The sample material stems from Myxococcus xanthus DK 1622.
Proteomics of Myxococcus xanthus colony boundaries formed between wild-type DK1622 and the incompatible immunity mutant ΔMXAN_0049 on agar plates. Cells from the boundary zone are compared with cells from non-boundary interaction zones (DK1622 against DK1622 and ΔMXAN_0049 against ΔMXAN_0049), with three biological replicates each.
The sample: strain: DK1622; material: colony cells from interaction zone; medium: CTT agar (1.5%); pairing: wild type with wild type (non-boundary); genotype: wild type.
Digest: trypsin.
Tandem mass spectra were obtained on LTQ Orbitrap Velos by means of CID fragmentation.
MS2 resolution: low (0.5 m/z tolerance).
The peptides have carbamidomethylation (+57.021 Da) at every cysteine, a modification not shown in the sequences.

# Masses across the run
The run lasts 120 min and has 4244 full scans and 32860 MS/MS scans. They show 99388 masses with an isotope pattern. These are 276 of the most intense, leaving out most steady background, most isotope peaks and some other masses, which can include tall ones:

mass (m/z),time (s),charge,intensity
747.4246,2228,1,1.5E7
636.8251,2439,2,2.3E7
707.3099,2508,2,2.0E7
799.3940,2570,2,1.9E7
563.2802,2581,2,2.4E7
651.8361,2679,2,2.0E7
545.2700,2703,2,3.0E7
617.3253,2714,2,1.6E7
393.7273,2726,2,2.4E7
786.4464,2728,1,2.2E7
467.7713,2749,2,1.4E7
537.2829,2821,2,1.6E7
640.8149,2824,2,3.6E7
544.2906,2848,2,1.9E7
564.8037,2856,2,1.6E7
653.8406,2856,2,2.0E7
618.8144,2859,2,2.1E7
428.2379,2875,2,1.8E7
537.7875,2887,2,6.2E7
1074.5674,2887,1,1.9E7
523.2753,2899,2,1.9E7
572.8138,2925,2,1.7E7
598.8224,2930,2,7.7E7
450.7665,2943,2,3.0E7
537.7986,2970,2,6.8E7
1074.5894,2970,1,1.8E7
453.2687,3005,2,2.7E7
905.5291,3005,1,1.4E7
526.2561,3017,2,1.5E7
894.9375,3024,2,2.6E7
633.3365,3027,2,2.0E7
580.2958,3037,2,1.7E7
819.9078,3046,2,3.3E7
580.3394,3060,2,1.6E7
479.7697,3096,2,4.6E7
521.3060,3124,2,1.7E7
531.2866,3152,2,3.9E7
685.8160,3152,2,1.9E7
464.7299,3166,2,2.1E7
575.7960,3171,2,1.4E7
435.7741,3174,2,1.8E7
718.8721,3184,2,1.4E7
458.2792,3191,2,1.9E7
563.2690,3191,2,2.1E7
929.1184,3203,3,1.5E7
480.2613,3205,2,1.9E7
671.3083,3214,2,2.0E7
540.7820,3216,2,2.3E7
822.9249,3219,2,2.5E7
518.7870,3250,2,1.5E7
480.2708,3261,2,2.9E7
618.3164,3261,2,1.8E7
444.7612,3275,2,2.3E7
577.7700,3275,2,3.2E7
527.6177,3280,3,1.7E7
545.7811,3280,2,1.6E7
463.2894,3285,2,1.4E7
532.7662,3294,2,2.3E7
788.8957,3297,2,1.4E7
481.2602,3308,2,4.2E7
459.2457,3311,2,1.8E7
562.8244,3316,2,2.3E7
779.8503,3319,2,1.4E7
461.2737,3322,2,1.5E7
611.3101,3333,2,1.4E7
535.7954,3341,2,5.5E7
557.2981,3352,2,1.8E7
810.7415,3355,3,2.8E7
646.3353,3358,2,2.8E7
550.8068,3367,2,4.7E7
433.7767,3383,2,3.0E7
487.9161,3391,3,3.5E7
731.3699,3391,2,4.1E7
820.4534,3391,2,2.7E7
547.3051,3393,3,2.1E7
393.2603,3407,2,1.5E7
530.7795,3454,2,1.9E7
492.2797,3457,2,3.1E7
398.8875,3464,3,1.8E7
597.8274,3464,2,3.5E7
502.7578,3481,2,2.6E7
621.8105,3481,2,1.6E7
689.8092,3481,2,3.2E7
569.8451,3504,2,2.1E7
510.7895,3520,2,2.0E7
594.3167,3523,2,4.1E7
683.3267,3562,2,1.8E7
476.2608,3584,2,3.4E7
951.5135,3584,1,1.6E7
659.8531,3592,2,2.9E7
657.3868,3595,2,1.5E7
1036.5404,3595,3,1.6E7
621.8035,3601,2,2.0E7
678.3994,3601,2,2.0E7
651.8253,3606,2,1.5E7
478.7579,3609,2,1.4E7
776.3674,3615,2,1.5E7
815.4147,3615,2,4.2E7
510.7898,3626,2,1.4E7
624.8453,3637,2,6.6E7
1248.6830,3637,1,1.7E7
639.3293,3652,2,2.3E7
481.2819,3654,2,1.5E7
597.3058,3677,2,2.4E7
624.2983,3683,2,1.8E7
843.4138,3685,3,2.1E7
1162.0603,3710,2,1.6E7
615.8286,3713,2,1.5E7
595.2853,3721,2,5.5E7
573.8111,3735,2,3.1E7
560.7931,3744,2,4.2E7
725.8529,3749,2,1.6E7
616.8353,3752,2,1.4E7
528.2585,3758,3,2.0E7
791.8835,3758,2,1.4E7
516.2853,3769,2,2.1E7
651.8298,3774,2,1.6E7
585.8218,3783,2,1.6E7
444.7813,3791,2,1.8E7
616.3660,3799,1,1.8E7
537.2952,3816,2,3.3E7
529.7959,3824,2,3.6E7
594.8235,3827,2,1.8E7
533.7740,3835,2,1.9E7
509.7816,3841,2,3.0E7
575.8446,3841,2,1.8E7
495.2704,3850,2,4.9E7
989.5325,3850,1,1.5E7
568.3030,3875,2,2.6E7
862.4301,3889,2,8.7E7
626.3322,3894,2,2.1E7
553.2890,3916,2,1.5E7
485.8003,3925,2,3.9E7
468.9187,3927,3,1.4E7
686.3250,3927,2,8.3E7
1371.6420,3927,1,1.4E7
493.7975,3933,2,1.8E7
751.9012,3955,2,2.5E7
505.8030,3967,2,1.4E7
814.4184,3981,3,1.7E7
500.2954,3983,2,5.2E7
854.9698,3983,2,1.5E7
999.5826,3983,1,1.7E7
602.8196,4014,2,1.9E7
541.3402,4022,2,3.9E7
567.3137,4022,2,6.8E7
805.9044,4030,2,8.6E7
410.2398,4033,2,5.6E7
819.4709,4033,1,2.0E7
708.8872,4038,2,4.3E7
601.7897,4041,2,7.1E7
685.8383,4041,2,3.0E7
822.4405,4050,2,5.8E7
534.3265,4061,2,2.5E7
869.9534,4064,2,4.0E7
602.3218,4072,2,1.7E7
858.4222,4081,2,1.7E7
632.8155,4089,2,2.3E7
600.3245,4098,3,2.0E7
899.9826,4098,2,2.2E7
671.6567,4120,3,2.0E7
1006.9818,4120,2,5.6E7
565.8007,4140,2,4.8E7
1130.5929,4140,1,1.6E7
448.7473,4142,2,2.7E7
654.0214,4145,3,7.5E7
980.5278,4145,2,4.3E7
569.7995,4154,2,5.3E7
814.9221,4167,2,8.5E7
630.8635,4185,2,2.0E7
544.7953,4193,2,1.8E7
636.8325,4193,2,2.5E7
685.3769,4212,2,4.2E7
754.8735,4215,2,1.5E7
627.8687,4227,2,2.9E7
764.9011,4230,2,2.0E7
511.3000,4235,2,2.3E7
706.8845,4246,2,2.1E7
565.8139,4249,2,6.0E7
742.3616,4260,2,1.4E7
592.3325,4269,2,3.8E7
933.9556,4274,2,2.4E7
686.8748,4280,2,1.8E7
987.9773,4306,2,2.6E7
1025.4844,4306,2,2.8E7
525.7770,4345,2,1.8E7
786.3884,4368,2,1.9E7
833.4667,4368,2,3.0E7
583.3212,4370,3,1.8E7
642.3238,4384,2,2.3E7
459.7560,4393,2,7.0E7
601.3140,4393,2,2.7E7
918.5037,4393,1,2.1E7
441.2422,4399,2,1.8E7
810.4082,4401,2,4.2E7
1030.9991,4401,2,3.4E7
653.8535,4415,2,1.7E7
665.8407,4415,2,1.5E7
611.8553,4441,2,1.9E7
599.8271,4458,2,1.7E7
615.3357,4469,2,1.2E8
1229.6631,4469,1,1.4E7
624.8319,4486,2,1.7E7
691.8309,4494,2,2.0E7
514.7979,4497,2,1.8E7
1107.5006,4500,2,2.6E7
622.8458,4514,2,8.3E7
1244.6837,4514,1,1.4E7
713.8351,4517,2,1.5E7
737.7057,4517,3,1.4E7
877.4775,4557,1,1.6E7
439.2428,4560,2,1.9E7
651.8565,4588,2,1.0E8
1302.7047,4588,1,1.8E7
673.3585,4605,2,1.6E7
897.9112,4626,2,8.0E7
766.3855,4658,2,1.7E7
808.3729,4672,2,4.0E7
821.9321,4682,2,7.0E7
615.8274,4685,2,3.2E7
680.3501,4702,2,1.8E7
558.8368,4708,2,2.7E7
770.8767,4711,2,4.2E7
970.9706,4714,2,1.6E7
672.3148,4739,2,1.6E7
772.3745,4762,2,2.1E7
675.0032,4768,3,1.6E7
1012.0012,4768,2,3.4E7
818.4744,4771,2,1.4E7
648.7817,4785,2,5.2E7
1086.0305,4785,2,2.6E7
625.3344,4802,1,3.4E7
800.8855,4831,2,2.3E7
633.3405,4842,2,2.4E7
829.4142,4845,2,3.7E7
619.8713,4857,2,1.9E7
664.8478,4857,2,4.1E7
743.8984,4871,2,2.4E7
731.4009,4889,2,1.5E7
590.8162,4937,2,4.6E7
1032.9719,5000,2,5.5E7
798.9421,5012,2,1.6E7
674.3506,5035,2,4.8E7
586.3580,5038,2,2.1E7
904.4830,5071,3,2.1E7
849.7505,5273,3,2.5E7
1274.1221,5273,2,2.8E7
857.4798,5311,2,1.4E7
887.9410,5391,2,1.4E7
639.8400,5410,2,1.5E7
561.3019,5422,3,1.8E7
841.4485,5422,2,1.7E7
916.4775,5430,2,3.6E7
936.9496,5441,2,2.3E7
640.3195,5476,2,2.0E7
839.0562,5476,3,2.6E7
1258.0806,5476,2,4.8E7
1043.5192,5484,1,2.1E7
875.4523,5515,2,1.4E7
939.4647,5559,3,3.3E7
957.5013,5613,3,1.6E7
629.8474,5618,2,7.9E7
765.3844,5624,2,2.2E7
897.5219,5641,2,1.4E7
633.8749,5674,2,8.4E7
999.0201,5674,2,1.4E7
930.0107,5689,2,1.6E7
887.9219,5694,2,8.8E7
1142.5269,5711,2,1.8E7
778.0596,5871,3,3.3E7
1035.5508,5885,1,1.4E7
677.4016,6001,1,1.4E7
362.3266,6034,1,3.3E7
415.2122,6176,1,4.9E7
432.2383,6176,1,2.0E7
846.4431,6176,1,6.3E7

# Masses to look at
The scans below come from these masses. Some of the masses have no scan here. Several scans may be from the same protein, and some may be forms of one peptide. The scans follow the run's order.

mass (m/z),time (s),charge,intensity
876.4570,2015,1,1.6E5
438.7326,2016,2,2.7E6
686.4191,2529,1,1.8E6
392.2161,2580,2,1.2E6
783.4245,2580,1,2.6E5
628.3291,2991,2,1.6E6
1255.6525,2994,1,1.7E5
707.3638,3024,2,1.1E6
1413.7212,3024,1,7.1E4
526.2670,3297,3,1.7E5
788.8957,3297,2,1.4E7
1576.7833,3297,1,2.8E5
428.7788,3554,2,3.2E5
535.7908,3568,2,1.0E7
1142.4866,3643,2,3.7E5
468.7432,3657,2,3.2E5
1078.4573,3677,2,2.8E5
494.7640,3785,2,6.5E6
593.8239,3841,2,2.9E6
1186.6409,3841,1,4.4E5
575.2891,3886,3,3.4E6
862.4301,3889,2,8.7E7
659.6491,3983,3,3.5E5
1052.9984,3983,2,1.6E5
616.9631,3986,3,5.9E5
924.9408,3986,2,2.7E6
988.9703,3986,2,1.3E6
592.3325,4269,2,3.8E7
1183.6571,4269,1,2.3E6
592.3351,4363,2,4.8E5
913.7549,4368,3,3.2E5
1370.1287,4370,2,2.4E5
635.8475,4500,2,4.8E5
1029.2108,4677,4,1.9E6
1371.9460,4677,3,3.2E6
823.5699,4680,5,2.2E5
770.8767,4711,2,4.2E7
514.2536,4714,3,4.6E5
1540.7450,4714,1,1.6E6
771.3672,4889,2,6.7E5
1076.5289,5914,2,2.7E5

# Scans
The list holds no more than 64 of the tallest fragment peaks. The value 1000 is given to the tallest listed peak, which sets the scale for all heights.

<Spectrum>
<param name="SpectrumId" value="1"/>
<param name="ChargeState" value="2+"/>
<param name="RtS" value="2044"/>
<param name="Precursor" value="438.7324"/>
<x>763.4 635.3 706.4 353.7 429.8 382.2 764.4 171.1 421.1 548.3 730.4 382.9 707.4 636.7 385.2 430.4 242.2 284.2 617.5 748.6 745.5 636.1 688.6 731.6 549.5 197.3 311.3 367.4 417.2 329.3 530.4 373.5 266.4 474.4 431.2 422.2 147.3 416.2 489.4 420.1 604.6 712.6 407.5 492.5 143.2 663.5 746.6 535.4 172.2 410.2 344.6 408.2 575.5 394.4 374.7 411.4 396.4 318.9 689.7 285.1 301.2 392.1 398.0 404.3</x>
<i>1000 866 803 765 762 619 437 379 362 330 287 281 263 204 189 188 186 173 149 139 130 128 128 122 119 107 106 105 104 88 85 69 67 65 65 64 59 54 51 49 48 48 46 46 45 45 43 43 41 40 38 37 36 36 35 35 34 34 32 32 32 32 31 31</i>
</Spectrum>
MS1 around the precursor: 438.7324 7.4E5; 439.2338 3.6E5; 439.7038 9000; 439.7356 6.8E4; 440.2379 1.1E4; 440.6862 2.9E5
Best match: LGASYTHK
Confidence in the match: 0.99
From: TonB-dependent transporter Oar (oar, P38370)
Peaks accounted for: a2+ 143.2 | y1+ 147.3 | b2+ 171.1 | b3+ 242.2 | y2+ 284.2 | a4+ 301.2 | b4+ 329.3 | y6++ 353.7 | y7++ 382.2 | y3+ 385.2 | parent-H2O++ 429.8 | y4+ 548.3 | y4+ 13C 549.5 | y5+ 635.3 | y6+ 706.4 | y6+ 13C 707.4 | b7+ 730.4 | b7+ 13C 731.6 | y7+ 763.4 | y7+ 13C 764.4

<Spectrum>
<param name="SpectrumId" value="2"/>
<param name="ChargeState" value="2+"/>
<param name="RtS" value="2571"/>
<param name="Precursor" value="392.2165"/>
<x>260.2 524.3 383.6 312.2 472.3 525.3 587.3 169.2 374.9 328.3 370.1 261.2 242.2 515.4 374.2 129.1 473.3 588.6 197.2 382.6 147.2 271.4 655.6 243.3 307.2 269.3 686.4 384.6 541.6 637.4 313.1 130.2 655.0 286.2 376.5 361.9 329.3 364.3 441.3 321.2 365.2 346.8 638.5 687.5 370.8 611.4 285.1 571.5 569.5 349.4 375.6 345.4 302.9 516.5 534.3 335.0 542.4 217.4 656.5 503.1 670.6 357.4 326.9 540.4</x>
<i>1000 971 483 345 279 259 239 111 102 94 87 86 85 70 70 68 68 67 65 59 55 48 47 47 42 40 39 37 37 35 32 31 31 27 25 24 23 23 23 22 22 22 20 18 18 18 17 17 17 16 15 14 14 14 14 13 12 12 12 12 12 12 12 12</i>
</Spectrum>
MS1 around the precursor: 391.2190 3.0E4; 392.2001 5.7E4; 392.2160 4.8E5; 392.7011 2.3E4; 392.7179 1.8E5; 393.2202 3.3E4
Best match: PVDPDIK
Confidence in the match: 0.99
From: TonB-dependent transporter Oar (oar, P38370)
Peaks accounted for: y1+ 147.2 | a2+ 169.2 | b2+ 197.2 | y2-H2O+ 242.2 | y2+ 260.2 | b3+ 312.2 | parent-H2O++ 383.6 | y4+ 472.3 | y4+ 13C 473.3 | b5+ 524.3 | b5+ 13C 525.3 | y5+ 587.3 | b6+ 637.4 | y6+ 686.4 | y6+ 13C 687.5

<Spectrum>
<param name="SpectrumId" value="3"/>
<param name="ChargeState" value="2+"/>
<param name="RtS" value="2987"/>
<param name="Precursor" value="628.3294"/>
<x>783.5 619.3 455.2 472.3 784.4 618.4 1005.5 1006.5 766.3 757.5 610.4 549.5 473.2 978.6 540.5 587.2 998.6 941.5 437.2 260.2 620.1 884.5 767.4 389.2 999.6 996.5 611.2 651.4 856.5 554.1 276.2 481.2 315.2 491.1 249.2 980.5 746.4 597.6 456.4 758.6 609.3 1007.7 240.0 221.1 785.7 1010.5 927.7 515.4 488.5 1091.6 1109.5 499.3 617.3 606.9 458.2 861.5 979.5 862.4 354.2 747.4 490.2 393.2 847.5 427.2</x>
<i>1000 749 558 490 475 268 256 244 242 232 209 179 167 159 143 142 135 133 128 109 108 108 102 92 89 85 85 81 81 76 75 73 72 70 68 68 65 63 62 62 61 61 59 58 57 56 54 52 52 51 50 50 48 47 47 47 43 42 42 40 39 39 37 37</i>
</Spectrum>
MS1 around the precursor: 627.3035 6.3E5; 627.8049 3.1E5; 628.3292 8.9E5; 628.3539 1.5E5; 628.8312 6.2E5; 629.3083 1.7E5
Compared with scan 2, the neutral mass is about 472.23 Da heavier. Shared peaks include that scan's y2+, y4+ and y5+. Shifted by that mass: scan 2's b5+ to 996.5 (b11+ here), b6+ to 1109.5 (b12+ here).
Best match: GTVGGTPVDPDIK
Confidence in the match: 0.99
From: TonB-dependent transporter Oar (oar, P38370)
Peaks accounted for: b3-H2O+ 240.0 | y2+ 260.2 | b4+ 315.2 | b5-H2O+ 354.2 | b6-H2O+ or y4-NH3+ 455.2 | y4+ 472.3 | y11-H2O++ 540.5 | y11++ 549.5 | y5+ 587.2 | parent-H2O++ 619.3 | b8-H2O+ 651.4 | b9-H2O+ 766.3 | b9-H2O+ 13C 767.4 | y7+ 783.5 | y8+ 884.5 | y9+ 941.5 | y10-H2O+ 980.5 | b11+ 996.5 | y10+ 998.6 | y10+ 13C 999.6 | b12-H2O+ 1091.6 | b12+ 1109.5

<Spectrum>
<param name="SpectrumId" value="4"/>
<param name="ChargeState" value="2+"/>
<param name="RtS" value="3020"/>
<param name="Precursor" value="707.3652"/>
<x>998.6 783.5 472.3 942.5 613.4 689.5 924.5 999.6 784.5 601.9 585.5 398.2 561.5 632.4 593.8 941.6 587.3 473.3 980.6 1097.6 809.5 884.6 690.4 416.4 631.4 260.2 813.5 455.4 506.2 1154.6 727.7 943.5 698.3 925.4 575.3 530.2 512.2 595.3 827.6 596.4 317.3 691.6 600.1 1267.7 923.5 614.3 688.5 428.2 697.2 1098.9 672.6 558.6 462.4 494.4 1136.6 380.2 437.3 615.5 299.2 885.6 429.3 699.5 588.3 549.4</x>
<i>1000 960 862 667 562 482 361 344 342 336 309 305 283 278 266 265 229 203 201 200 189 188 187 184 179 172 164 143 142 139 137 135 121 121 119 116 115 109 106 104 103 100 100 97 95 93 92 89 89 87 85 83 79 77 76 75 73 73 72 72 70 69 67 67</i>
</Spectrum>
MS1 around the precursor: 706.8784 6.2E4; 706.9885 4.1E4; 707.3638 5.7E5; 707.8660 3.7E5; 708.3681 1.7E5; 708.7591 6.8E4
Relative to scan 3, the neutral mass is about 158.07 Da heavier. The peaks in common include that scan's y2+, y4+, y5+, y7+, y8+, y9+, y10+ and y11++. Shifted by that mass: scan 3's b4+ to 473.3 (b6+ here), b11+ to 1154.6 (b13+ here), b12+ to 1267.7 (b14+ here).
Best match: TGGTVGGTPVDPDIK
Confidence in the match: 0.99
From: TonB-dependent transporter Oar (oar, P38370)
Peaks accounted for: y2+ 260.2 | b4-H2O+ 299.2 | b4+ 317.3 | b5-H2O+ 398.2 | b5+ 416.4 | y4-NH3+ or b6-H2O+ 455.4 | y9-H2O++ 462.4 | y4+ 472.3 | b6+ 473.3 | b7-H2O+ 512.2 | b7+ 530.2 | y11++ 549.4 | y5+ 587.3 | y5+ 13C 588.3 | y12++ 600.1 | b8-H2O+ 613.4 | b8-H2O+ 13C 614.3 | b8+ 631.4 | y7+ 783.5 | y7+ 13C 784.5 | b10-H2O+ 809.5 | b10+ 827.6 | y8+ 884.6 | y8+ 13C 885.6 | y9-H2O+ 923.5 | b11-H2O+ or y9-NH3+ 924.5 | y9+ 941.6 | b11+ 942.5 | b11+ 13C 943.5 | y10-H2O+ 980.6 | y10+ 998.6 | y10+ 13C 999.6 | y11+ 1097.6 | b13-H2O+ 1136.6 | b13+ 1154.6 | b14+ 1267.7

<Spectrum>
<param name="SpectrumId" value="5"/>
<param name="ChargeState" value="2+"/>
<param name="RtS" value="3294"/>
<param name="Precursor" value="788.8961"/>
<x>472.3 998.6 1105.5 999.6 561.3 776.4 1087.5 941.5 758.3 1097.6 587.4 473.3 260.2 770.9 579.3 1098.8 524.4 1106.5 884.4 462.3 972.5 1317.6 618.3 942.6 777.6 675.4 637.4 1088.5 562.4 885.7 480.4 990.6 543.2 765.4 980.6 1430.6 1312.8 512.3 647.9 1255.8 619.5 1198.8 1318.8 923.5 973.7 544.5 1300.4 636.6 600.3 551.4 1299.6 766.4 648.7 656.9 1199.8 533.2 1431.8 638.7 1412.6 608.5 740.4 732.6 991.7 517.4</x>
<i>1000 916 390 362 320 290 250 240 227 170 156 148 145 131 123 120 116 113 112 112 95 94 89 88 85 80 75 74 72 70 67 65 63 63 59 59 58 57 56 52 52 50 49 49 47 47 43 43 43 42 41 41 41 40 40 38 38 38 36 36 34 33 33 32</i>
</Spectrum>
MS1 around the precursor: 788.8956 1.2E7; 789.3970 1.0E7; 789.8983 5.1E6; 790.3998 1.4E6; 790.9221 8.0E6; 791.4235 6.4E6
Compared with scan 4, this peptide measures about 163.06 Da heavier. The peaks in common include scan 4's y2+, y4+, y5+, y8+, y9+, y10+ and y11+. Moved by the same mass: scan 4's b4+ to 480.4 (b5+ here), b5+ to 579.3 (b6+ here), b10+ to 990.6 (b11+ here), b11+ to 1105.5 (b12+ here), b13+ to 1317.6 (b14+ here).
Best match: YTGGTVGGTPVDPDIK
Confidence in the match: 0.99
From: TonB-dependent transporter Oar (oar, P38370)
Peaks accounted for: y2+ 260.2 | b5-H2O+ 462.3 | y4+ 472.3 | y4+ 13C 473.3 | b5+ 480.4 | a6+ 551.4 | b6-H2O+ 561.3 | b6-H2O+ 13C 562.4 | b6+ 579.3 | y5+ 587.4 | a7+ 608.5 | b7-H2O+ 618.3 | y14++ 656.9 | b8-H2O+ 675.4 | y7-H2O+ 765.4 | b9-H2O+ 776.4 | b9-H2O+ 13C 777.6 | y8+ 884.4 | y9-H2O+ 923.5 | y9+ 941.5 | y9+ 13C 942.6 | b11-H2O+ 972.5 | b11-H2O+ 13C 973.7 | y10-H2O+ 980.6 | b11+ 990.6 | b11+ 13C 991.7 | y10+ 998.6 | y10+ 13C 999.6 | b12-H2O+ 1087.5 | b12-H2O+ 13C 1088.5 | y11+ 1097.6 | y11+ 13C 1098.8 | b12+ 1105.5 | b12+ 13C 1106.5 | y12+ 1198.8 | y12+ 13C 1199.8 | y13+ 1255.8 | b14-H2O+ 1299.6 | y14+ 1312.8 | b14+ 1317.6 | b14+ 13C 1318.8 | b15-H2O+ 1412.6 | b15+ 1430.6 | b15+ 13C 1431.8

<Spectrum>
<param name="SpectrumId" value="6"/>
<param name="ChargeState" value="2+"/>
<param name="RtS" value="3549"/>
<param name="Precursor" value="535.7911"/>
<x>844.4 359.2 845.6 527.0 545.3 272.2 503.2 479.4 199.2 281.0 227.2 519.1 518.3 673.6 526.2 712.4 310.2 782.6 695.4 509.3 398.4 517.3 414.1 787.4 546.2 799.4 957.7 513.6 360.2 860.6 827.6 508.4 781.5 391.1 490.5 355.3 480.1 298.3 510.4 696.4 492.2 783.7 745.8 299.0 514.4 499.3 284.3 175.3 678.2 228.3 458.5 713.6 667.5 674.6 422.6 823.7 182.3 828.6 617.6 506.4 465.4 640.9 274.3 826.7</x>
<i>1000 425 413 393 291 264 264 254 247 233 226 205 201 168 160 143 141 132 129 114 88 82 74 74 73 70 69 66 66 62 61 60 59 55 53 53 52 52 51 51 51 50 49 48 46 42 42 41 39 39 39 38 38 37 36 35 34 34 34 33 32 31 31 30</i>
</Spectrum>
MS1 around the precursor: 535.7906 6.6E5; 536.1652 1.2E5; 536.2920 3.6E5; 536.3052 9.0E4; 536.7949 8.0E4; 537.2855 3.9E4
Best match: LLGNQWSPR
Confidence in the match: 0.99
From: TonB-dependent transporter Oar (oar, P38370)
Peaks accounted for: a2+ 199.2 | b2+ 227.2 | y2+ 272.2 | b3+ 284.3 | y3+ 359.2 | y3+ 13C 360.2 | b4+ 398.4 | y8++ 479.4 | b5-NH3+ 509.3 | b5-NH3+ 13C 510.4 | b5+ 526.2 | parent-H2O++ 527.0 | y4+ 545.3 | y4+ 13C 546.2 | y5+ 673.6 | y5+ 13C 674.6 | b6-NH3+ 695.4 | b6-NH3+ 13C 696.4 | b6+ 712.4 | b7-H2O+ 781.5 | y6+ 787.4 | b7+ 799.4 | y7+ 844.4 | y7+ 13C 845.6

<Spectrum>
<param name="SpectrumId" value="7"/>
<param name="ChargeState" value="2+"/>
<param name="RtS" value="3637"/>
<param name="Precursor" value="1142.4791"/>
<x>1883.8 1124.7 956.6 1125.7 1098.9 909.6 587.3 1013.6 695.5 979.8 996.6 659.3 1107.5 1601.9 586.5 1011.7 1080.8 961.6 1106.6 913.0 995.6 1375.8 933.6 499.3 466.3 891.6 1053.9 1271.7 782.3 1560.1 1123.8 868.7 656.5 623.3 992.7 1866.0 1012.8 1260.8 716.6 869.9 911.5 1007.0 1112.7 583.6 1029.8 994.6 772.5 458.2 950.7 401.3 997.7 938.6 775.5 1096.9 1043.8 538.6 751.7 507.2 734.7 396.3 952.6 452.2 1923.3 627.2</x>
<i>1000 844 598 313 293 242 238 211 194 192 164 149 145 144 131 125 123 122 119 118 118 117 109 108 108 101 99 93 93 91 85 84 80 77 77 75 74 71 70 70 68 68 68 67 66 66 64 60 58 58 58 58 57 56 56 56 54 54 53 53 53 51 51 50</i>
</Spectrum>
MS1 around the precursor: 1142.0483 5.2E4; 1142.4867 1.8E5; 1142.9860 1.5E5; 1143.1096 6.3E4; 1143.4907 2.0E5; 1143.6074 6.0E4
Best match: SLAEPGQGTATSCDPSSFESQQ
Confidence in the match: 0.40
From: TonB-dependent transporter Oar (oar, P38370), if the peptide is right
Peaks accounted for: b4+ 401.3 | y8-H2O+ 891.6 | y8+ 909.6 | b11-H2O+ 995.6 | b11-NH3+ 996.6 | b11-NH3+ 13C 997.7 | b11+ 1013.6 | b13+ 1260.8 | y11+ 1271.7 | b14+ 1375.8 | b16+ 1560.1 | y15+ 1601.9 | y18-H2O+ 1866.0 | y18+ 1883.8

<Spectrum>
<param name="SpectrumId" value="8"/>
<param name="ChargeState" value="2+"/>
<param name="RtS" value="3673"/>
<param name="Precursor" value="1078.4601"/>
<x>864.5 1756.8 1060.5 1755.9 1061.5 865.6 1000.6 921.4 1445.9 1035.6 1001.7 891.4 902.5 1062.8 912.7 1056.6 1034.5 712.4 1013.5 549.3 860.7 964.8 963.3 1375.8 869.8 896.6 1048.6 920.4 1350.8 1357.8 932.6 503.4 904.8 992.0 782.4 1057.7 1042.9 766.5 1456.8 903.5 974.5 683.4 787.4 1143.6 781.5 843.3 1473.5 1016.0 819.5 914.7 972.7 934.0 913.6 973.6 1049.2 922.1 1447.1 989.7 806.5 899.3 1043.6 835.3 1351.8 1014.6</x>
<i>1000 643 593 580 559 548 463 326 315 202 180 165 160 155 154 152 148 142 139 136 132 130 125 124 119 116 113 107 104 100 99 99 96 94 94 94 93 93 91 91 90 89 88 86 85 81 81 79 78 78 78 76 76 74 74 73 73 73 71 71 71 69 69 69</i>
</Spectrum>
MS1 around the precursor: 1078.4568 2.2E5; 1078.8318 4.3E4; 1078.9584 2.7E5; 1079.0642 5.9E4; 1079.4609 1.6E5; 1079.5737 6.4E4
Best match: SLAEPGQGTATSCDPSSFESQ
Confidence in the match: 0.55
From: TonB-dependent transporter Oar (oar, P38370), if the peptide is right
Peaks accounted for: b7+ 683.4 | a8+ 712.4 | y7+ 781.5 | y8+ 896.6 | b10+ 912.7 | b10+ 13C 913.6 | b11+ 1013.5 | b11+ 13C 1014.6 | y9+ 1056.6 | y9+ 13C 1057.7 | y10+ 1143.6 | b14-H2O+ 1357.8 | b14+ 1375.8 | y14-NH3+ 1456.8 | y14+ 1473.5 | y17+ 1755.9 | y17+ 13C 1756.8

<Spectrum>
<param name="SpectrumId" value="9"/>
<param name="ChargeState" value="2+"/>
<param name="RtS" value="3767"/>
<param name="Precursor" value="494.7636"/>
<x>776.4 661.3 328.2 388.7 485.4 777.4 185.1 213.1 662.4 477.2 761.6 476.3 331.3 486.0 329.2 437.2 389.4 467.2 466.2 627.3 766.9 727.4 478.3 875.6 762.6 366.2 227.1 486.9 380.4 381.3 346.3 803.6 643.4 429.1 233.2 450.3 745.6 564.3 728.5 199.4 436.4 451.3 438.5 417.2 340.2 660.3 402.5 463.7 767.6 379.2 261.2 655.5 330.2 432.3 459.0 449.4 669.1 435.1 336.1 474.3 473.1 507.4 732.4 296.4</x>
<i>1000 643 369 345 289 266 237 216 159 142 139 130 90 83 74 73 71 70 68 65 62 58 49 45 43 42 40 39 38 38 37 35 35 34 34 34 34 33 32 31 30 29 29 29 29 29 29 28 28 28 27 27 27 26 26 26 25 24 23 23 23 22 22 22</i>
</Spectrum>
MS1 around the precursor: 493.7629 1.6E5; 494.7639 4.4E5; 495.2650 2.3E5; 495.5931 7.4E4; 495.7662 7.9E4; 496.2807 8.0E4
Best match: IVDPFANGR
Confidence in the match: 0.99
From: TonB-dependent transporter Oar (oar, P38370)
Peaks accounted for: a2+ 185.1 | b2+ 213.1 | b3+ 328.2 | y6++ 331.3 | y7++ 388.7 | y4+ 417.2 | parent-H2O++ 486.0 | y5+ 564.3 | b6+ 643.4 | y6+ 661.3 | y6+ 13C 662.4 | y7+ 776.4 | y7+ 13C 777.4

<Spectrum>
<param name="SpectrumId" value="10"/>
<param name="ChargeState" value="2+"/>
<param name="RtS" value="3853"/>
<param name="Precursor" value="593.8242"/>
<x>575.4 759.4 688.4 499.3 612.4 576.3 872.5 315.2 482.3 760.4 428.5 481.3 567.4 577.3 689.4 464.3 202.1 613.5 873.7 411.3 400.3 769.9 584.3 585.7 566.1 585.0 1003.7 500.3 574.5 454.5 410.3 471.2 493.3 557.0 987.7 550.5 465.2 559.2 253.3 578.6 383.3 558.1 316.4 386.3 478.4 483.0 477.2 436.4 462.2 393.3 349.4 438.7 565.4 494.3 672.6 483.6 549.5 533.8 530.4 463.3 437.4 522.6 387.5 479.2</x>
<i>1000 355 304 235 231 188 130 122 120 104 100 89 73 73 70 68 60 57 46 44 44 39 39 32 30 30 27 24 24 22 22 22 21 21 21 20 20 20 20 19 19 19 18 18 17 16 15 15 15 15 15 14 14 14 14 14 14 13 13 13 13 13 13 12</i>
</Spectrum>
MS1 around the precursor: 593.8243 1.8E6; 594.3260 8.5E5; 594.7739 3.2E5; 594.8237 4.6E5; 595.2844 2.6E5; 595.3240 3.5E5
Best match: SNLLAIPESSR
Confidence in the match: 0.99
From: TonB-dependent transporter Oar (oar, P38370)
Peaks accounted for: b2+ 202.1 | b3+ 315.2 | a4+ 400.3 | b4-H2O+ 410.3 | b4-NH3+ 411.3 | b4+ or y8-NH3++ 428.5 | b5-H2O+ 481.3 | b5-NH3+ 482.3 | y9++ 493.3 | b5+ 499.3 | b5+ 13C 500.3 | y10++ 550.5 | y5+ 575.4 | y5+ 13C 576.3 | parent-H2O++ 585.0 | b6+ 612.4 | b6+ 13C 613.5 | y6+ 688.4 | y6+ 13C 689.4 | y7+ 759.4 | y7+ 13C 760.4 | y8+ 872.5

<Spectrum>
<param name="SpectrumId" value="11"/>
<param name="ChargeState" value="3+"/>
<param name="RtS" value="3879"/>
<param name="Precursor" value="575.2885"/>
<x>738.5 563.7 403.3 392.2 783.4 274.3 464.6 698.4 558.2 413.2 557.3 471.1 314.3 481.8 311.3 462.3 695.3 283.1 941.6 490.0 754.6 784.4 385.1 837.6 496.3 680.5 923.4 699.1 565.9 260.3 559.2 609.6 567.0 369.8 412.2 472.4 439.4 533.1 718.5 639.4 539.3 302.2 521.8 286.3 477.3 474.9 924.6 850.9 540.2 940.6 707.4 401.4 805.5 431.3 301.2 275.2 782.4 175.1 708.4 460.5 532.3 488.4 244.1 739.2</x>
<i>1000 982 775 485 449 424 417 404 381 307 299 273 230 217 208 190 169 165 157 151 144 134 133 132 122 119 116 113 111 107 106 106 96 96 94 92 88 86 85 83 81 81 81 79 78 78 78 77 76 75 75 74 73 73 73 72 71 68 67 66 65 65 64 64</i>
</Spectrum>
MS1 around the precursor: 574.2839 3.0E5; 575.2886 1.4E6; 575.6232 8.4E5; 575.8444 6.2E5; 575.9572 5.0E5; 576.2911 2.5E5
Best match: FYTGGTVGGTPVDPDIK
Confidence in the match: 0.90
From: TonB-dependent transporter Oar (oar, P38370)
Peaks accounted for: y2+ 260.3 | a2+ 283.1 | b2+ 311.3 | b8++ 392.2 | b10-H2O++ or y9-H2O++ 462.3 | y4+ 472.4 | y15++ 707.4 | y7+ or b8+ 783.4 | y9+ or b10+ 941.6

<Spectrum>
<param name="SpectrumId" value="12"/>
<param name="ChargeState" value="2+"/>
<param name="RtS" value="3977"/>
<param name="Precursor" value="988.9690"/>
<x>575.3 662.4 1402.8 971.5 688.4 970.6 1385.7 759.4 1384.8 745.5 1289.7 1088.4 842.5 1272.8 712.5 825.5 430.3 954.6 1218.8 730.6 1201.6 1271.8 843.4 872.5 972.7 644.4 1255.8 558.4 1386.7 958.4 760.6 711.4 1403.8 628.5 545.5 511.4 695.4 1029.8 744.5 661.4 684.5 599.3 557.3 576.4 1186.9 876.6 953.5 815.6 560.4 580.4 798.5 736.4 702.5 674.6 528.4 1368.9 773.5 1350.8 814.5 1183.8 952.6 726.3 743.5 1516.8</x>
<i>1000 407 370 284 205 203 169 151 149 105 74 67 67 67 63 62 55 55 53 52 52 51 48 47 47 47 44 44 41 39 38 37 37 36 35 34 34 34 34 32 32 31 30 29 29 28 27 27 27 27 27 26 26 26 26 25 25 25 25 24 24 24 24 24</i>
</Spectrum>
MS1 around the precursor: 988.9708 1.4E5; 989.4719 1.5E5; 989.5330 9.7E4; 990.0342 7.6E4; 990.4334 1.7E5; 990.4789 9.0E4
Compared with scan 10, the neutral mass is about 790.29 Da heavier. The peaks in common include that scan's y6+, y7+ and y8+. Moved by the same mass: that scan's b5+ to 1289.7 (b12+ here).
Best match: QATCNTDSNLLAIPESSR
Confidence in the match: 0.90
From: TonB-dependent transporter Oar (oar, P38370)
Peaks accounted for: y5+ or b5+ 575.3 | y6+ 688.4 | y7+ 759.4 | y7+ 13C 760.6 | b7-H2O+ 773.5 | y8+ 872.5 | b10-NH3+ 1088.4 | b11-NH3+ 1201.6 | b12+ 1289.7 | y13-H2O+ or b13-H2O+ 1384.8 | b13-NH3+ or y13-NH3+ 1385.7 | y13+ 1402.8 | y13+ 13C 1403.8 | y14+ 1516.8

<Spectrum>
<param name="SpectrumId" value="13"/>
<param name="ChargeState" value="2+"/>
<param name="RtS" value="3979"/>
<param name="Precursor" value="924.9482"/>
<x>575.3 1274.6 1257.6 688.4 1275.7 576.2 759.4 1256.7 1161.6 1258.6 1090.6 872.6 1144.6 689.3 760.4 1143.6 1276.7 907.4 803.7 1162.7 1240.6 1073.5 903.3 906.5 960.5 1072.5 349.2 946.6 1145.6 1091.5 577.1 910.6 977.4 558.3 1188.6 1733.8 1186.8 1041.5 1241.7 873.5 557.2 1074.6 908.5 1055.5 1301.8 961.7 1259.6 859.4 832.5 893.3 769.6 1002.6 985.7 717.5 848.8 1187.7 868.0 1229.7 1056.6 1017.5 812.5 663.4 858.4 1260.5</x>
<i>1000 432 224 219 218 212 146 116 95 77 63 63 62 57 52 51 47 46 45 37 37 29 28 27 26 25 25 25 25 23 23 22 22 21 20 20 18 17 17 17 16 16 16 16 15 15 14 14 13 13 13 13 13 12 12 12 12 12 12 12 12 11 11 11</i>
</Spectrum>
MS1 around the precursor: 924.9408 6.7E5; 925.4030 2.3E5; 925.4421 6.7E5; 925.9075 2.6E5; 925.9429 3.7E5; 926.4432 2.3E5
Relative to scan 12, the neutral mass is about 128.04 Da lighter. The two peak together, so the shorter may have broken off the longer in the ion source. Shared peaks include that scan's y6+, y7+ and y8+. Moved by the same mass: that scan's b12+ to 1161.6 (b11+ here).
Best match: ATCNTDSNLLAIPESSR
Confidence in the match: 0.99
From: TonB-dependent transporter Oar (oar, P38370)
Peaks accounted for: y3+ 349.2 | y5-NH3+ 558.3 | y5+ 575.3 | y5+ 13C 576.2 | y6+ 688.4 | y6+ 13C 689.3 | y7+ 759.4 | y7+ 13C 760.4 | y8+ 872.6 | y8+ 13C 873.5 | b9-NH3+ 960.5 | b9-NH3+ 13C 961.7 | b9+ 977.4 | b10-H2O+ 1072.5 | b10-NH3+ 1073.5 | b10-NH3+ 13C 1074.6 | b10+ 1090.6 | b10+ 13C 1091.5 | b11-H2O+ 1143.6 | b11-NH3+ 1144.6 | b11-NH3+ 13C 1145.6 | b11+ 1161.6 | b11+ 13C 1162.7 | b12-H2O+ 1256.7 | b12-NH3+ 1257.6 | b12-NH3+ 13C 1258.6 | b12+ 1274.6 | b12+ 13C 1275.7

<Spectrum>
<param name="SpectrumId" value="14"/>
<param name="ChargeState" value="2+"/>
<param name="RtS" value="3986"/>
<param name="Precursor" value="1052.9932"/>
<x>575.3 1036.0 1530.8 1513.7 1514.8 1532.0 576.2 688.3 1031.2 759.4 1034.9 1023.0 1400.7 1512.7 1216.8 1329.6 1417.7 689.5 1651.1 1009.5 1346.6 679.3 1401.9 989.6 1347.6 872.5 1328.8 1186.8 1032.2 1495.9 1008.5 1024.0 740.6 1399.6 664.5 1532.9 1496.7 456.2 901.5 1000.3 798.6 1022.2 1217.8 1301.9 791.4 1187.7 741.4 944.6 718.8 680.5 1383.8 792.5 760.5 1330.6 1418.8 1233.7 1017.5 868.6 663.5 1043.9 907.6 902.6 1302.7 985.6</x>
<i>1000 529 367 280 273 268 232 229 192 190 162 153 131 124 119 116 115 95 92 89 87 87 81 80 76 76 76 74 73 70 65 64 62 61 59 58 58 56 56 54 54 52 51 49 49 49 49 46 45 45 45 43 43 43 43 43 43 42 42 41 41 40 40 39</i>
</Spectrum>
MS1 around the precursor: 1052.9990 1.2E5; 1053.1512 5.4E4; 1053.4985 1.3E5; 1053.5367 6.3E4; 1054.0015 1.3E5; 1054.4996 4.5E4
Against scan 12, the neutral mass is about 128.05 Da heavier. Recurring here: that scan's y6+, y7+ and y8+. Moved by the same mass: that scan's b12+ to 1417.7 (b13+ here).
Best match: QQATCNTDSNLLAIPESSR
Confidence in the match: 0.90
From: TonB-dependent transporter Oar (oar, P38370)
Peaks accounted for: y5+ 575.3 | y5+ 13C 576.2 | y6+ 688.3 | y6+ 13C 689.5 | y7+ 759.4 | y7+ 13C 760.5 | y8+ 872.5 | b8-H2O+ 901.5 | b8-H2O+ 13C 902.6 | y9+ 985.6 | y11+ 1186.8 | y11+ 13C 1187.7 | b12-NH3+ 1329.6 | b12-NH3+ 13C 1330.6 | b12+ 1346.6 | b12+ 13C 1347.6 | b13-H2O+ 1399.6 | b13-NH3+ 1400.7 | b13+ 1417.7 | b13+ 13C 1418.8 | b14-H2O+ 1512.7 | b14-NH3+ 1513.7 | b14-NH3+ 13C 1514.8 | b14+ 1530.8

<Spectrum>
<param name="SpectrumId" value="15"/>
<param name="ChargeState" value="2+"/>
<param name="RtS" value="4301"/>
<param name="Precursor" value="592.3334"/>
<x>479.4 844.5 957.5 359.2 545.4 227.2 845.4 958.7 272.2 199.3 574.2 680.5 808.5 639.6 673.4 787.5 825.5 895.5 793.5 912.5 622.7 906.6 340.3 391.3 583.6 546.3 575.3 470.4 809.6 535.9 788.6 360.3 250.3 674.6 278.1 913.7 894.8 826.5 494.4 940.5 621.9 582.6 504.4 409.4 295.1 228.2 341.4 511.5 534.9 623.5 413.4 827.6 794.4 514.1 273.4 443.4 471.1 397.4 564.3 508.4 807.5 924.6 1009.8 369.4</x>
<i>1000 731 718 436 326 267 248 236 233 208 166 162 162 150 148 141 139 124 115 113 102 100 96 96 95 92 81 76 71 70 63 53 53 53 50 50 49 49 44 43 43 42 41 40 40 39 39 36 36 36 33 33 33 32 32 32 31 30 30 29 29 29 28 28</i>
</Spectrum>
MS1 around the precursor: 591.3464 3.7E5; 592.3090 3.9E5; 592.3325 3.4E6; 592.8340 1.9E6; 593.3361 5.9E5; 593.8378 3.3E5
Compared with scan 6, this peptide measures about 113.08 Da heavier. Recurring here: scan 6's b2+, y2+, y3+, y4+, y5+, y6+, y7+ and y8++. Shifted by that mass: that scan's b3+ to 397.4 (b4+ here), b6+ to 825.5 (b7+ here), b7+ to 912.5 (b8+ here).
Best match: LLLGNQWSPR
Confidence in the match: 0.99
From: TonB-dependent transporter Oar (oar, P38370)
Peaks accounted for: a2+ 199.3 | b2+ 227.2 | y2+ 272.2 | b3+ 340.3 | y3+ 359.2 | y3+ 13C 360.3 | a4+ 369.4 | b4+ 397.4 | y8++ 479.4 | b5-NH3+ 494.4 | y9++ 535.9 | y4+ 545.4 | y4+ 13C 546.3 | parent-H2O++ 583.6 | y5+ 673.4 | y5+ 13C 674.6 | y6+ 787.5 | y6+ 13C 788.6 | b7-H2O+ 807.5 | b7-NH3+ 808.5 | b7-NH3+ 13C 809.6 | b7+ 825.5 | y7+ 844.5 | y7+ 13C 845.4 | b8-NH3+ 895.5 | b8+ 912.5 | y8-NH3+ 940.5 | y8+ 957.5 | y8+ 13C 958.7

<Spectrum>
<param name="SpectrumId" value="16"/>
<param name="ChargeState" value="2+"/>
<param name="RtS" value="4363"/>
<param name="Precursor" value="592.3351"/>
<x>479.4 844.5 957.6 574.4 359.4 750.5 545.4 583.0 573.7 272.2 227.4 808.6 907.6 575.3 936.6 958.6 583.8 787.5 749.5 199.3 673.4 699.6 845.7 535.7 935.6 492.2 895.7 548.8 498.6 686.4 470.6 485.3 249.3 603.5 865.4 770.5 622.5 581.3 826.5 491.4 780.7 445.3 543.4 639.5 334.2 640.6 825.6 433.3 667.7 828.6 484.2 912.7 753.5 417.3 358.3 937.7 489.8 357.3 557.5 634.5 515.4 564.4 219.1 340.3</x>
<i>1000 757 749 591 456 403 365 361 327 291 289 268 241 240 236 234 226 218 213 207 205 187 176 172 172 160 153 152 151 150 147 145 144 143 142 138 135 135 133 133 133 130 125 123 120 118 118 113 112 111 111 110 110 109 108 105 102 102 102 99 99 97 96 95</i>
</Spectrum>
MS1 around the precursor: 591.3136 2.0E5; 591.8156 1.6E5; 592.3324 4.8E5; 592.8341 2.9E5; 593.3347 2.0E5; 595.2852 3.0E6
The same precursor as scan 15. Recurring here: that scan's y2+, y3+, y4+, y5+, y6+, y7+, y8+ and y8++.
Best match: LLLGNQWSPR
Confidence in the match: 0.99
From: TonB-dependent transporter Oar (oar, P38370)
Peaks accounted for: a2+ 199.3 | b2+ 227.4 | y2+ 272.2 | b3+ 340.3 | y3+ 359.4 | y8++ 479.4 | y4+ 545.4 | parent-H2O++ 583.0 | b6-NH3+ 622.5 | b6+ 639.5 | y5+ 673.4 | y6-NH3+ 770.5 | y6+ 787.5 | b7+ 825.6 | y7-H2O+ 826.5 | y7+ 844.5 | y7+ 13C 845.7 | b8+ 912.7 | y8+ 957.6 | y8+ 13C 958.6

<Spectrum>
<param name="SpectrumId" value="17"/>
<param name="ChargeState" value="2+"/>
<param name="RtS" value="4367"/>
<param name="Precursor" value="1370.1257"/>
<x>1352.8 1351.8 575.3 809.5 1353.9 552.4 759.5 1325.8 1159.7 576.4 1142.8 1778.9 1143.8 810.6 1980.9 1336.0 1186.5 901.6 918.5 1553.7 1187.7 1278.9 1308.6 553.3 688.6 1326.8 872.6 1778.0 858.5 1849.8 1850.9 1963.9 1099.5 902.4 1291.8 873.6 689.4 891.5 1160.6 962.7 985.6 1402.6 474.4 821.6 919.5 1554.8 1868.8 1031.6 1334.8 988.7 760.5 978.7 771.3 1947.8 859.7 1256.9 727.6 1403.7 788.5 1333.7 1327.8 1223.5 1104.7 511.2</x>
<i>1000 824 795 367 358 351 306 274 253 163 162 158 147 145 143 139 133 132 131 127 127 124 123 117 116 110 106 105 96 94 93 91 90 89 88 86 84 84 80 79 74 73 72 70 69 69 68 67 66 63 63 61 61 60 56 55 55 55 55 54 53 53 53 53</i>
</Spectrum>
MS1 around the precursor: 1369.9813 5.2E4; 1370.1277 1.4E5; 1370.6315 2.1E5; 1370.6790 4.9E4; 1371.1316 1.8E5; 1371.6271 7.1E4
Relative to scan 14, the neutral mass is about 634.27 Da heavier. The peaks in common include that scan's y5+, y6+, y7+, y8+, y9+ and y11+. Shifted by that mass: that scan's b12+ to 1980.9 (b18+ here).
Best match: PSSFESQQATCNTDSNLLAIPESSR
Confidence in the match: 0.99
From: TonB-dependent transporter Oar (oar, P38370)
Peaks accounted for: y5+ 575.3 | y5+ 13C 576.4 | y6+ 688.6 | y7+ 759.5 | y7+ 13C 760.5 | y8+ 872.6 | b8+ 891.5 | b9+ 962.7 | y9+ 985.6 | y10+ 1099.5 | y11+ 1186.5 | b11+ 1223.5 | y13+ 1402.6 | y13+ 13C 1403.7 | b14+ 1553.7 | b14+ 13C 1554.8 | y16+ 1778.0 | b17-H2O+ 1849.8 | b17-H2O+ 13C 1850.9 | b18-NH3+ 1963.9 | b18+ 1980.9

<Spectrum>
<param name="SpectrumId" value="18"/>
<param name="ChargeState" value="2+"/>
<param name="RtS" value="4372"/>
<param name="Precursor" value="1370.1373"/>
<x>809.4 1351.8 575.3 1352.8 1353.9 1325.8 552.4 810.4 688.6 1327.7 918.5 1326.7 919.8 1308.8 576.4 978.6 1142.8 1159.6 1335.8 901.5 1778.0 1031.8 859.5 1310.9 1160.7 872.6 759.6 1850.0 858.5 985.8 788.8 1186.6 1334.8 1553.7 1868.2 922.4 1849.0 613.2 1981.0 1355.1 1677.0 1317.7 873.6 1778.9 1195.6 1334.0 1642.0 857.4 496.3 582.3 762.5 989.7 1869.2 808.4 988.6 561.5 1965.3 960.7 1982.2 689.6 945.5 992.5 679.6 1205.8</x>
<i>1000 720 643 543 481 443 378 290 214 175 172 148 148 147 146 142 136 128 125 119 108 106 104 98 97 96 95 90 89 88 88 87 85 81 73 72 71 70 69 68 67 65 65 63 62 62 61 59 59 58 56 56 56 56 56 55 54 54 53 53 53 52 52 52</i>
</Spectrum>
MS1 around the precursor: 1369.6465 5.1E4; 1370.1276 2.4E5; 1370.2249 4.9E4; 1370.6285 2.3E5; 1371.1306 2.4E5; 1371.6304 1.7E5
Same precursor as scan 17 and at about the same time. The peaks in common include that scan's b18+, y5+, y6+, y7+, y8+, y9+, y11+ and y16+.
Best match: PSSFESQQATCNTDSNLLAIPESSR
Confidence in the match: 0.90
From: TonB-dependent transporter Oar (oar, P38370)
Peaks accounted for: y5+ 575.3 | y5+ 13C 576.4 | y6+ 688.6 | y6+ 13C 689.6 | y7+ 759.6 | y8+ 872.6 | b9-NH3+ 945.5 | y9+ 985.8 | y11+ 1186.6 | a11+ 1195.6 | b14+ 1553.7 | y15+ 1677.0 | y16+ 1778.0 | y16+ 13C 1778.9 | y17+ 1849.0 | b17-H2O+ 1850.0 | b18+ 1981.0

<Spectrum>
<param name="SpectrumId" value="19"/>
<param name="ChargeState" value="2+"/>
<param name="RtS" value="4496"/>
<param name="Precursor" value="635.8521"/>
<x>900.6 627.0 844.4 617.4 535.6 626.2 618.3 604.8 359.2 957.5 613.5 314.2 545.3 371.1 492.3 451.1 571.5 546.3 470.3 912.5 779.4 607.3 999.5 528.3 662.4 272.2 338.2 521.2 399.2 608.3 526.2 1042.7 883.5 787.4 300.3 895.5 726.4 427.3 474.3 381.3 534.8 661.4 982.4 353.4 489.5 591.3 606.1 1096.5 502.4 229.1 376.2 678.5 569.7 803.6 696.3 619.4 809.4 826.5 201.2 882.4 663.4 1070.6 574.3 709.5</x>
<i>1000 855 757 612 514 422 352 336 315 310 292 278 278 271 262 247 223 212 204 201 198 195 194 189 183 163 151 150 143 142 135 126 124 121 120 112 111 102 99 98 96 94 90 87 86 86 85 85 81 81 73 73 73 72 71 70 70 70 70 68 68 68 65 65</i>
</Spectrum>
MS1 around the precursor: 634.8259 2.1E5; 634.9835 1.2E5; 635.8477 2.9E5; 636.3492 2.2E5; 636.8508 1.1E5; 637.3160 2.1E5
Compared with scan 16, the neutral mass is about 87.03 Da heavier. The peaks in common include that scan's y2+, y3+, y4+, y6+, y7+ and y8+. Moved by the same mass: that scan's b2+ to 314.2 (b3+ here), b3+ to 427.3 (b4+ here), b6+ to 726.4 (b7+ here), b7+ to 912.5 (b8+ here), b8+ to 999.5 (b9+ here).
Best match: SLLLGNQWSPR
Confidence in the match: 0.99
From: TonB-dependent transporter Oar (oar, P38370)
Peaks accounted for: b2+ 201.2 | y2+ 272.2 | b3+ 314.2 | y3+ 359.2 | a4+ 399.2 | b4+ 427.3 | y4-NH3+ 528.3 | y9++ 535.6 | y4+ 545.3 | parent-H2O++ 627.0 | b7-NH3+ 709.5 | b7+ 726.4 | y6+ 787.4 | y7-H2O+ 826.5 | y7+ 844.4 | b8-NH3+ 895.5 | b8+ 912.5 | y8+ 957.5 | b9-NH3+ 982.4 | b9+ 999.5 | y9+ 1070.6 | b10+ 1096.5

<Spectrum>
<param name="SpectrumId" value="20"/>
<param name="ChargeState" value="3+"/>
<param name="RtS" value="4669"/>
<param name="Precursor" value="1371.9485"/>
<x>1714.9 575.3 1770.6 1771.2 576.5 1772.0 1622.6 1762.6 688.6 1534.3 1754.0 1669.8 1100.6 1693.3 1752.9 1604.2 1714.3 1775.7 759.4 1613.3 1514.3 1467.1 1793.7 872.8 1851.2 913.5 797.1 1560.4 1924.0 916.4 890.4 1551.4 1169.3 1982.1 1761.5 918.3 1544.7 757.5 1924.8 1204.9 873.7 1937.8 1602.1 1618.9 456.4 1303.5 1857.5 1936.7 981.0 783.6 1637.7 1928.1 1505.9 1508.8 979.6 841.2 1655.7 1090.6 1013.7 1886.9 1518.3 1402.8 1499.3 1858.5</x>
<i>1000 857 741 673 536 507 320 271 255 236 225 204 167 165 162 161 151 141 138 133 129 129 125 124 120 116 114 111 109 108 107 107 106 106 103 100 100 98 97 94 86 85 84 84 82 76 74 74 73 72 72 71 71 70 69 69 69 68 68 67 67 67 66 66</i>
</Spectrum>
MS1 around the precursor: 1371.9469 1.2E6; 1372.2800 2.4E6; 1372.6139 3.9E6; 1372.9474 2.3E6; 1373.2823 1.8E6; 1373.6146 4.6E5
Against scan 17, the neutral mass is about 1374.59 Da heavier. The peaks in common include scan 17's y5+, y7+ and y13+.
Best match: SLAEPGQGTATSCDPSSFESQQATCNTDSNLLAIPESSR
Confidence in the match: 0.90
From: TonB-dependent transporter Oar (oar, P38370)
Peaks accounted for: y5+ 575.3 | y6+ or b14++ 688.6 | y7+ 759.4 | b9+ 841.2 | b11+ 1013.7 | b12+ 1100.6 | b23++ 1169.3 | y13+ 1402.8 | y28++ 1551.4 | y29++ 1602.1 | b34-H2O++ 1761.5 | b34++ 1770.6 | b18-H2O+ 1775.7 | b18+ 1793.7 | y35++ 1857.5

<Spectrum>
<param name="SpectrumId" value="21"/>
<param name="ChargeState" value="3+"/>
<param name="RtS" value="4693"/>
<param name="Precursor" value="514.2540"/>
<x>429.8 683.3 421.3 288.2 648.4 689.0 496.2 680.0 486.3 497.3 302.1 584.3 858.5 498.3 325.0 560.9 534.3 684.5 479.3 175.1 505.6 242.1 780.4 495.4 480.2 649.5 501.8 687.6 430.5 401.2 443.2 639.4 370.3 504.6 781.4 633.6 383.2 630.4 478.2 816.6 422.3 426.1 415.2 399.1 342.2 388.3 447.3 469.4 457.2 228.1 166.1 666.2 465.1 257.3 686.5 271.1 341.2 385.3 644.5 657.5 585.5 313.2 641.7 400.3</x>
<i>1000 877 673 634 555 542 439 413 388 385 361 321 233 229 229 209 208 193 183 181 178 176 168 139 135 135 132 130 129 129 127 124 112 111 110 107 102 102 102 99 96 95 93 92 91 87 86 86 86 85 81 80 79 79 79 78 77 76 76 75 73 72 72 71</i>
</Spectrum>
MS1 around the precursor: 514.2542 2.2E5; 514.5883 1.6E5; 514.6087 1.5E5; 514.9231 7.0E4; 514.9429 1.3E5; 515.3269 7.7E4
Best match: YYEQVPLNLMDR
Confidence in the match: 0.99
From: TonB-dependent transporter Oar (oar, P38370)
Peaks accounted for: y1+ 175.1 | y3+ 421.3 | y3+ 13C 422.3 | y7++ 429.8 | b7++ 447.3 | y8++ 479.3 | b8-H2O++ 495.4 | b8++ 504.6 | y4+ 534.3 | b9++ 560.9 | b4+ 584.3 | b4+ 13C 585.5 | y5+ 648.4 | y5+ 13C 649.5 | b5+ 683.3 | b5+ 13C 684.5 | b6+ 780.4 | b6+ 13C 781.4 | y7+ 858.5

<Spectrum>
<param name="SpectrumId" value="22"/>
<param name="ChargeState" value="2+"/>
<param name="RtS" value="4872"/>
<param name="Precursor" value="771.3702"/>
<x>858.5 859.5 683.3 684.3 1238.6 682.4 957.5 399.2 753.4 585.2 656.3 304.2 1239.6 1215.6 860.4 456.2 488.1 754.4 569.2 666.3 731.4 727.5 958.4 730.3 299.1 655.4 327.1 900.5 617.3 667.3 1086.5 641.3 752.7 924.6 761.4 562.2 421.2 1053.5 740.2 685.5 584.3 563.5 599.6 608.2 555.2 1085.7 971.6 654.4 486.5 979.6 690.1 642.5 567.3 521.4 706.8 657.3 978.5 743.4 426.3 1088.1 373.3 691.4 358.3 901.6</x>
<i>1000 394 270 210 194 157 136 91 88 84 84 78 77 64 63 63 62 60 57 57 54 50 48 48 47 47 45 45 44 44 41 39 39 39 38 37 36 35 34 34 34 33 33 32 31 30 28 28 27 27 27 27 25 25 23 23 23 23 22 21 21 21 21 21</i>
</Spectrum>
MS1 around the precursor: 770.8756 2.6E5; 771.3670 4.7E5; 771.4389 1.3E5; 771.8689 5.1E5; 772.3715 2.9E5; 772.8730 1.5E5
Best match: YYEQ(deam)VPLNLMDR
Confidence in the match: 0.98
From: TonB-dependent transporter Oar (oar, P38370)
Peaks accounted for: a2+ 299.1 | b2+ 327.1 | y3+ 421.2 | b3+ 456.2 | b4-H2O+ 567.3 | b4+ 585.2 | a5+ 656.3 | b5-H2O+ 666.3 | b5+ 684.3 | b5+ 13C 685.5 | y6-H2O+ 743.4 | a6+ 753.4 | y6+ 761.4 | y7+ 858.5 | y7+ 13C 859.5 | y8+ 957.5 | y8+ 13C 958.4 | y9+ 1086.5 | y10+ 1215.6

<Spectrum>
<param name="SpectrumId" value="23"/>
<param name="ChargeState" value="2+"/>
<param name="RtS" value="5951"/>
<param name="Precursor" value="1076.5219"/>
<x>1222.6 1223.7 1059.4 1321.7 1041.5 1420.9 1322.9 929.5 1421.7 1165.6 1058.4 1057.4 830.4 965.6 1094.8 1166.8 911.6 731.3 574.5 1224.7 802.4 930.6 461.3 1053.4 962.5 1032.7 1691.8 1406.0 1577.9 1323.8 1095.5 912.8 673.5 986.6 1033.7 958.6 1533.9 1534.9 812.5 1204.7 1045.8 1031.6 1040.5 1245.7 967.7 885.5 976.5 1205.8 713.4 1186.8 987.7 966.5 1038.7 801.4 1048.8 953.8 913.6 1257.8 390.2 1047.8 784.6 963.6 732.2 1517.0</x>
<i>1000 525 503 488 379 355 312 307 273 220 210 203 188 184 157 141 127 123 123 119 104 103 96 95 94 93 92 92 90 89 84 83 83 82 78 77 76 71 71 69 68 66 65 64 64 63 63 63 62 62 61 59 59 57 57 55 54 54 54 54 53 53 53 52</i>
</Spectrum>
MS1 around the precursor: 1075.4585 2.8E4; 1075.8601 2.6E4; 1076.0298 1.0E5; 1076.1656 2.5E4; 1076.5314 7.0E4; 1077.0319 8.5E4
Best match: AQSSDEIVVGAEYEVLANTR with an M+1 precursor
Confidence in the match: 0.90
From: TonB-dependent transporter Oar (oar, P38370)
Peaks accounted for: y3+ 390.2 | y4+ 461.3 | y10-H2O++ or y5+ 574.5 | y6+ 673.5 | b7-H2O+ 713.4 | b7+ 731.3 | b7+ 13C 732.2 | y7-H2O+ 784.6 | y7+ 802.4 | b8-H2O+ 812.5 | b8+ 830.4 | b9-H2O+ 911.6 | b9-H2O+ 13C 912.8 | b9+ 929.5 | b9+ 13C 930.6 | a10+ 958.6 | y8+ 965.6 | y8+ 13C 966.5 | y18++ 976.5 | b10+ 986.6 | b10+ 13C 987.7 | y19-H2O++ 1031.6 | b11+ 1057.4 | y9+ 1094.8 | y10+ 1165.6 | y10+ 13C 1166.8 | b12+ 1186.8 | y11-H2O+ 1204.7 | y11-H2O+ 13C 1205.8 | y11+ 1222.6 | y11+ 13C 1223.7 | y12+ 1321.7 | y12+ 13C 1322.9 | y13+ 1420.9 | y13+ 13C 1421.7 | y14+ 1533.9 | y14+ 13C 1534.9 | b15+ 1577.9

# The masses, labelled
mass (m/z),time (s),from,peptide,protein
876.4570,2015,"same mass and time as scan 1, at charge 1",LGASYTHK,oar
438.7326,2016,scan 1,LGASYTHK,oar
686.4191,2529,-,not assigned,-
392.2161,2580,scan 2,PVDPDIK,oar
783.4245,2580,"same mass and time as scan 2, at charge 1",PVDPDIK,oar
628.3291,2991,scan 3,GTVGGTPVDPDIK,oar
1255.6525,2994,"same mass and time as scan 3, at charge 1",GTVGGTPVDPDIK,oar
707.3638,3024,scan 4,TGGTVGGTPVDPDIK,oar
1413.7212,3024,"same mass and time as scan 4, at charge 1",TGGTVGGTPVDPDIK,oar
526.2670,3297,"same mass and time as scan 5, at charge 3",YTGGTVGGTPVDPDIK,oar
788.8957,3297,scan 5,YTGGTVGGTPVDPDIK,oar
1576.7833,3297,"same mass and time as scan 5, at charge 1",YTGGTVGGTPVDPDIK,oar
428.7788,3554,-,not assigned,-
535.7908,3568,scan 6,LLGNQWSPR,oar
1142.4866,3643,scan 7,SLAEPGQGTATSCDPSSFESQQ (only a guess),"oar, if the peptide is right"
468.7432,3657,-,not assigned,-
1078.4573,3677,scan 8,SLAEPGQGTATSCDPSSFESQ (uncertain),"oar, if the peptide is right"
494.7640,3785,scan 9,IVDPFANGR,oar
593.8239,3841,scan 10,SNLLAIPESSR,oar
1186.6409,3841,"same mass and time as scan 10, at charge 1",SNLLAIPESSR,oar
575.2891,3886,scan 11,FYTGGTVGGTPVDPDIK,oar
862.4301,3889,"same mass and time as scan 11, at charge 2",FYTGGTVGGTPVDPDIK,oar
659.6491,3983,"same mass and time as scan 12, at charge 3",QATCNTDSNLLAIPESSR,oar
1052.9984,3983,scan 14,QQATCNTDSNLLAIPESSR,oar
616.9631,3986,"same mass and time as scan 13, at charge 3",ATCNTDSNLLAIPESSR,oar
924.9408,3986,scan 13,ATCNTDSNLLAIPESSR,oar
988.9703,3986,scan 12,QATCNTDSNLLAIPESSR,oar
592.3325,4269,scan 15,LLLGNQWSPR,oar
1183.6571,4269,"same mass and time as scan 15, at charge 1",LLLGNQWSPR,oar
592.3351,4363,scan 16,LLLGNQWSPR,oar
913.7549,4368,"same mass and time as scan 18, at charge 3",PSSFESQQATCNTDSNLLAIPESSR,oar
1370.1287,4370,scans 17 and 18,PSSFESQQATCNTDSNLLAIPESSR,oar
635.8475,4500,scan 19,SLLLGNQWSPR,oar
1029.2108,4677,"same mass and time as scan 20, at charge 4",SLAEPGQGTATSCDPSSFESQQATCNTDSNLLAIPESSR,oar
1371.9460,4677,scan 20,SLAEPGQGTATSCDPSSFESQQATCNTDSNLLAIPESSR,oar
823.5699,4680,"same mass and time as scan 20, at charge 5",SLAEPGQGTATSCDPSSFESQQATCNTDSNLLAIPESSR,oar
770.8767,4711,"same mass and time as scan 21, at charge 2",YYEQVPLNLMDR,oar
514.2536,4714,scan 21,YYEQVPLNLMDR,oar
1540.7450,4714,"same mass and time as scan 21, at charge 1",YYEQVPLNLMDR,oar
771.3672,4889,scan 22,YYEQ(deam)VPLNLMDR,oar
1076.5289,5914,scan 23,AQSSDEIVVGAEYEVLANTR with an M+1 precursor,oar

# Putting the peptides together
- Scans 1, 2, 3, 4, 5, 6, 9, 10, 11, 12, 13, 14, 15, 16, 17, 18, 19, 20, 21, 22 and 23: 18 peptides of TonB-dependent transporter Oar (oar, P38370). These scans cover residues 646-656, 660-668, 678-689, 702-740 and 745-789 of its 1061 residues. Scans 7 and 8 may belong here too.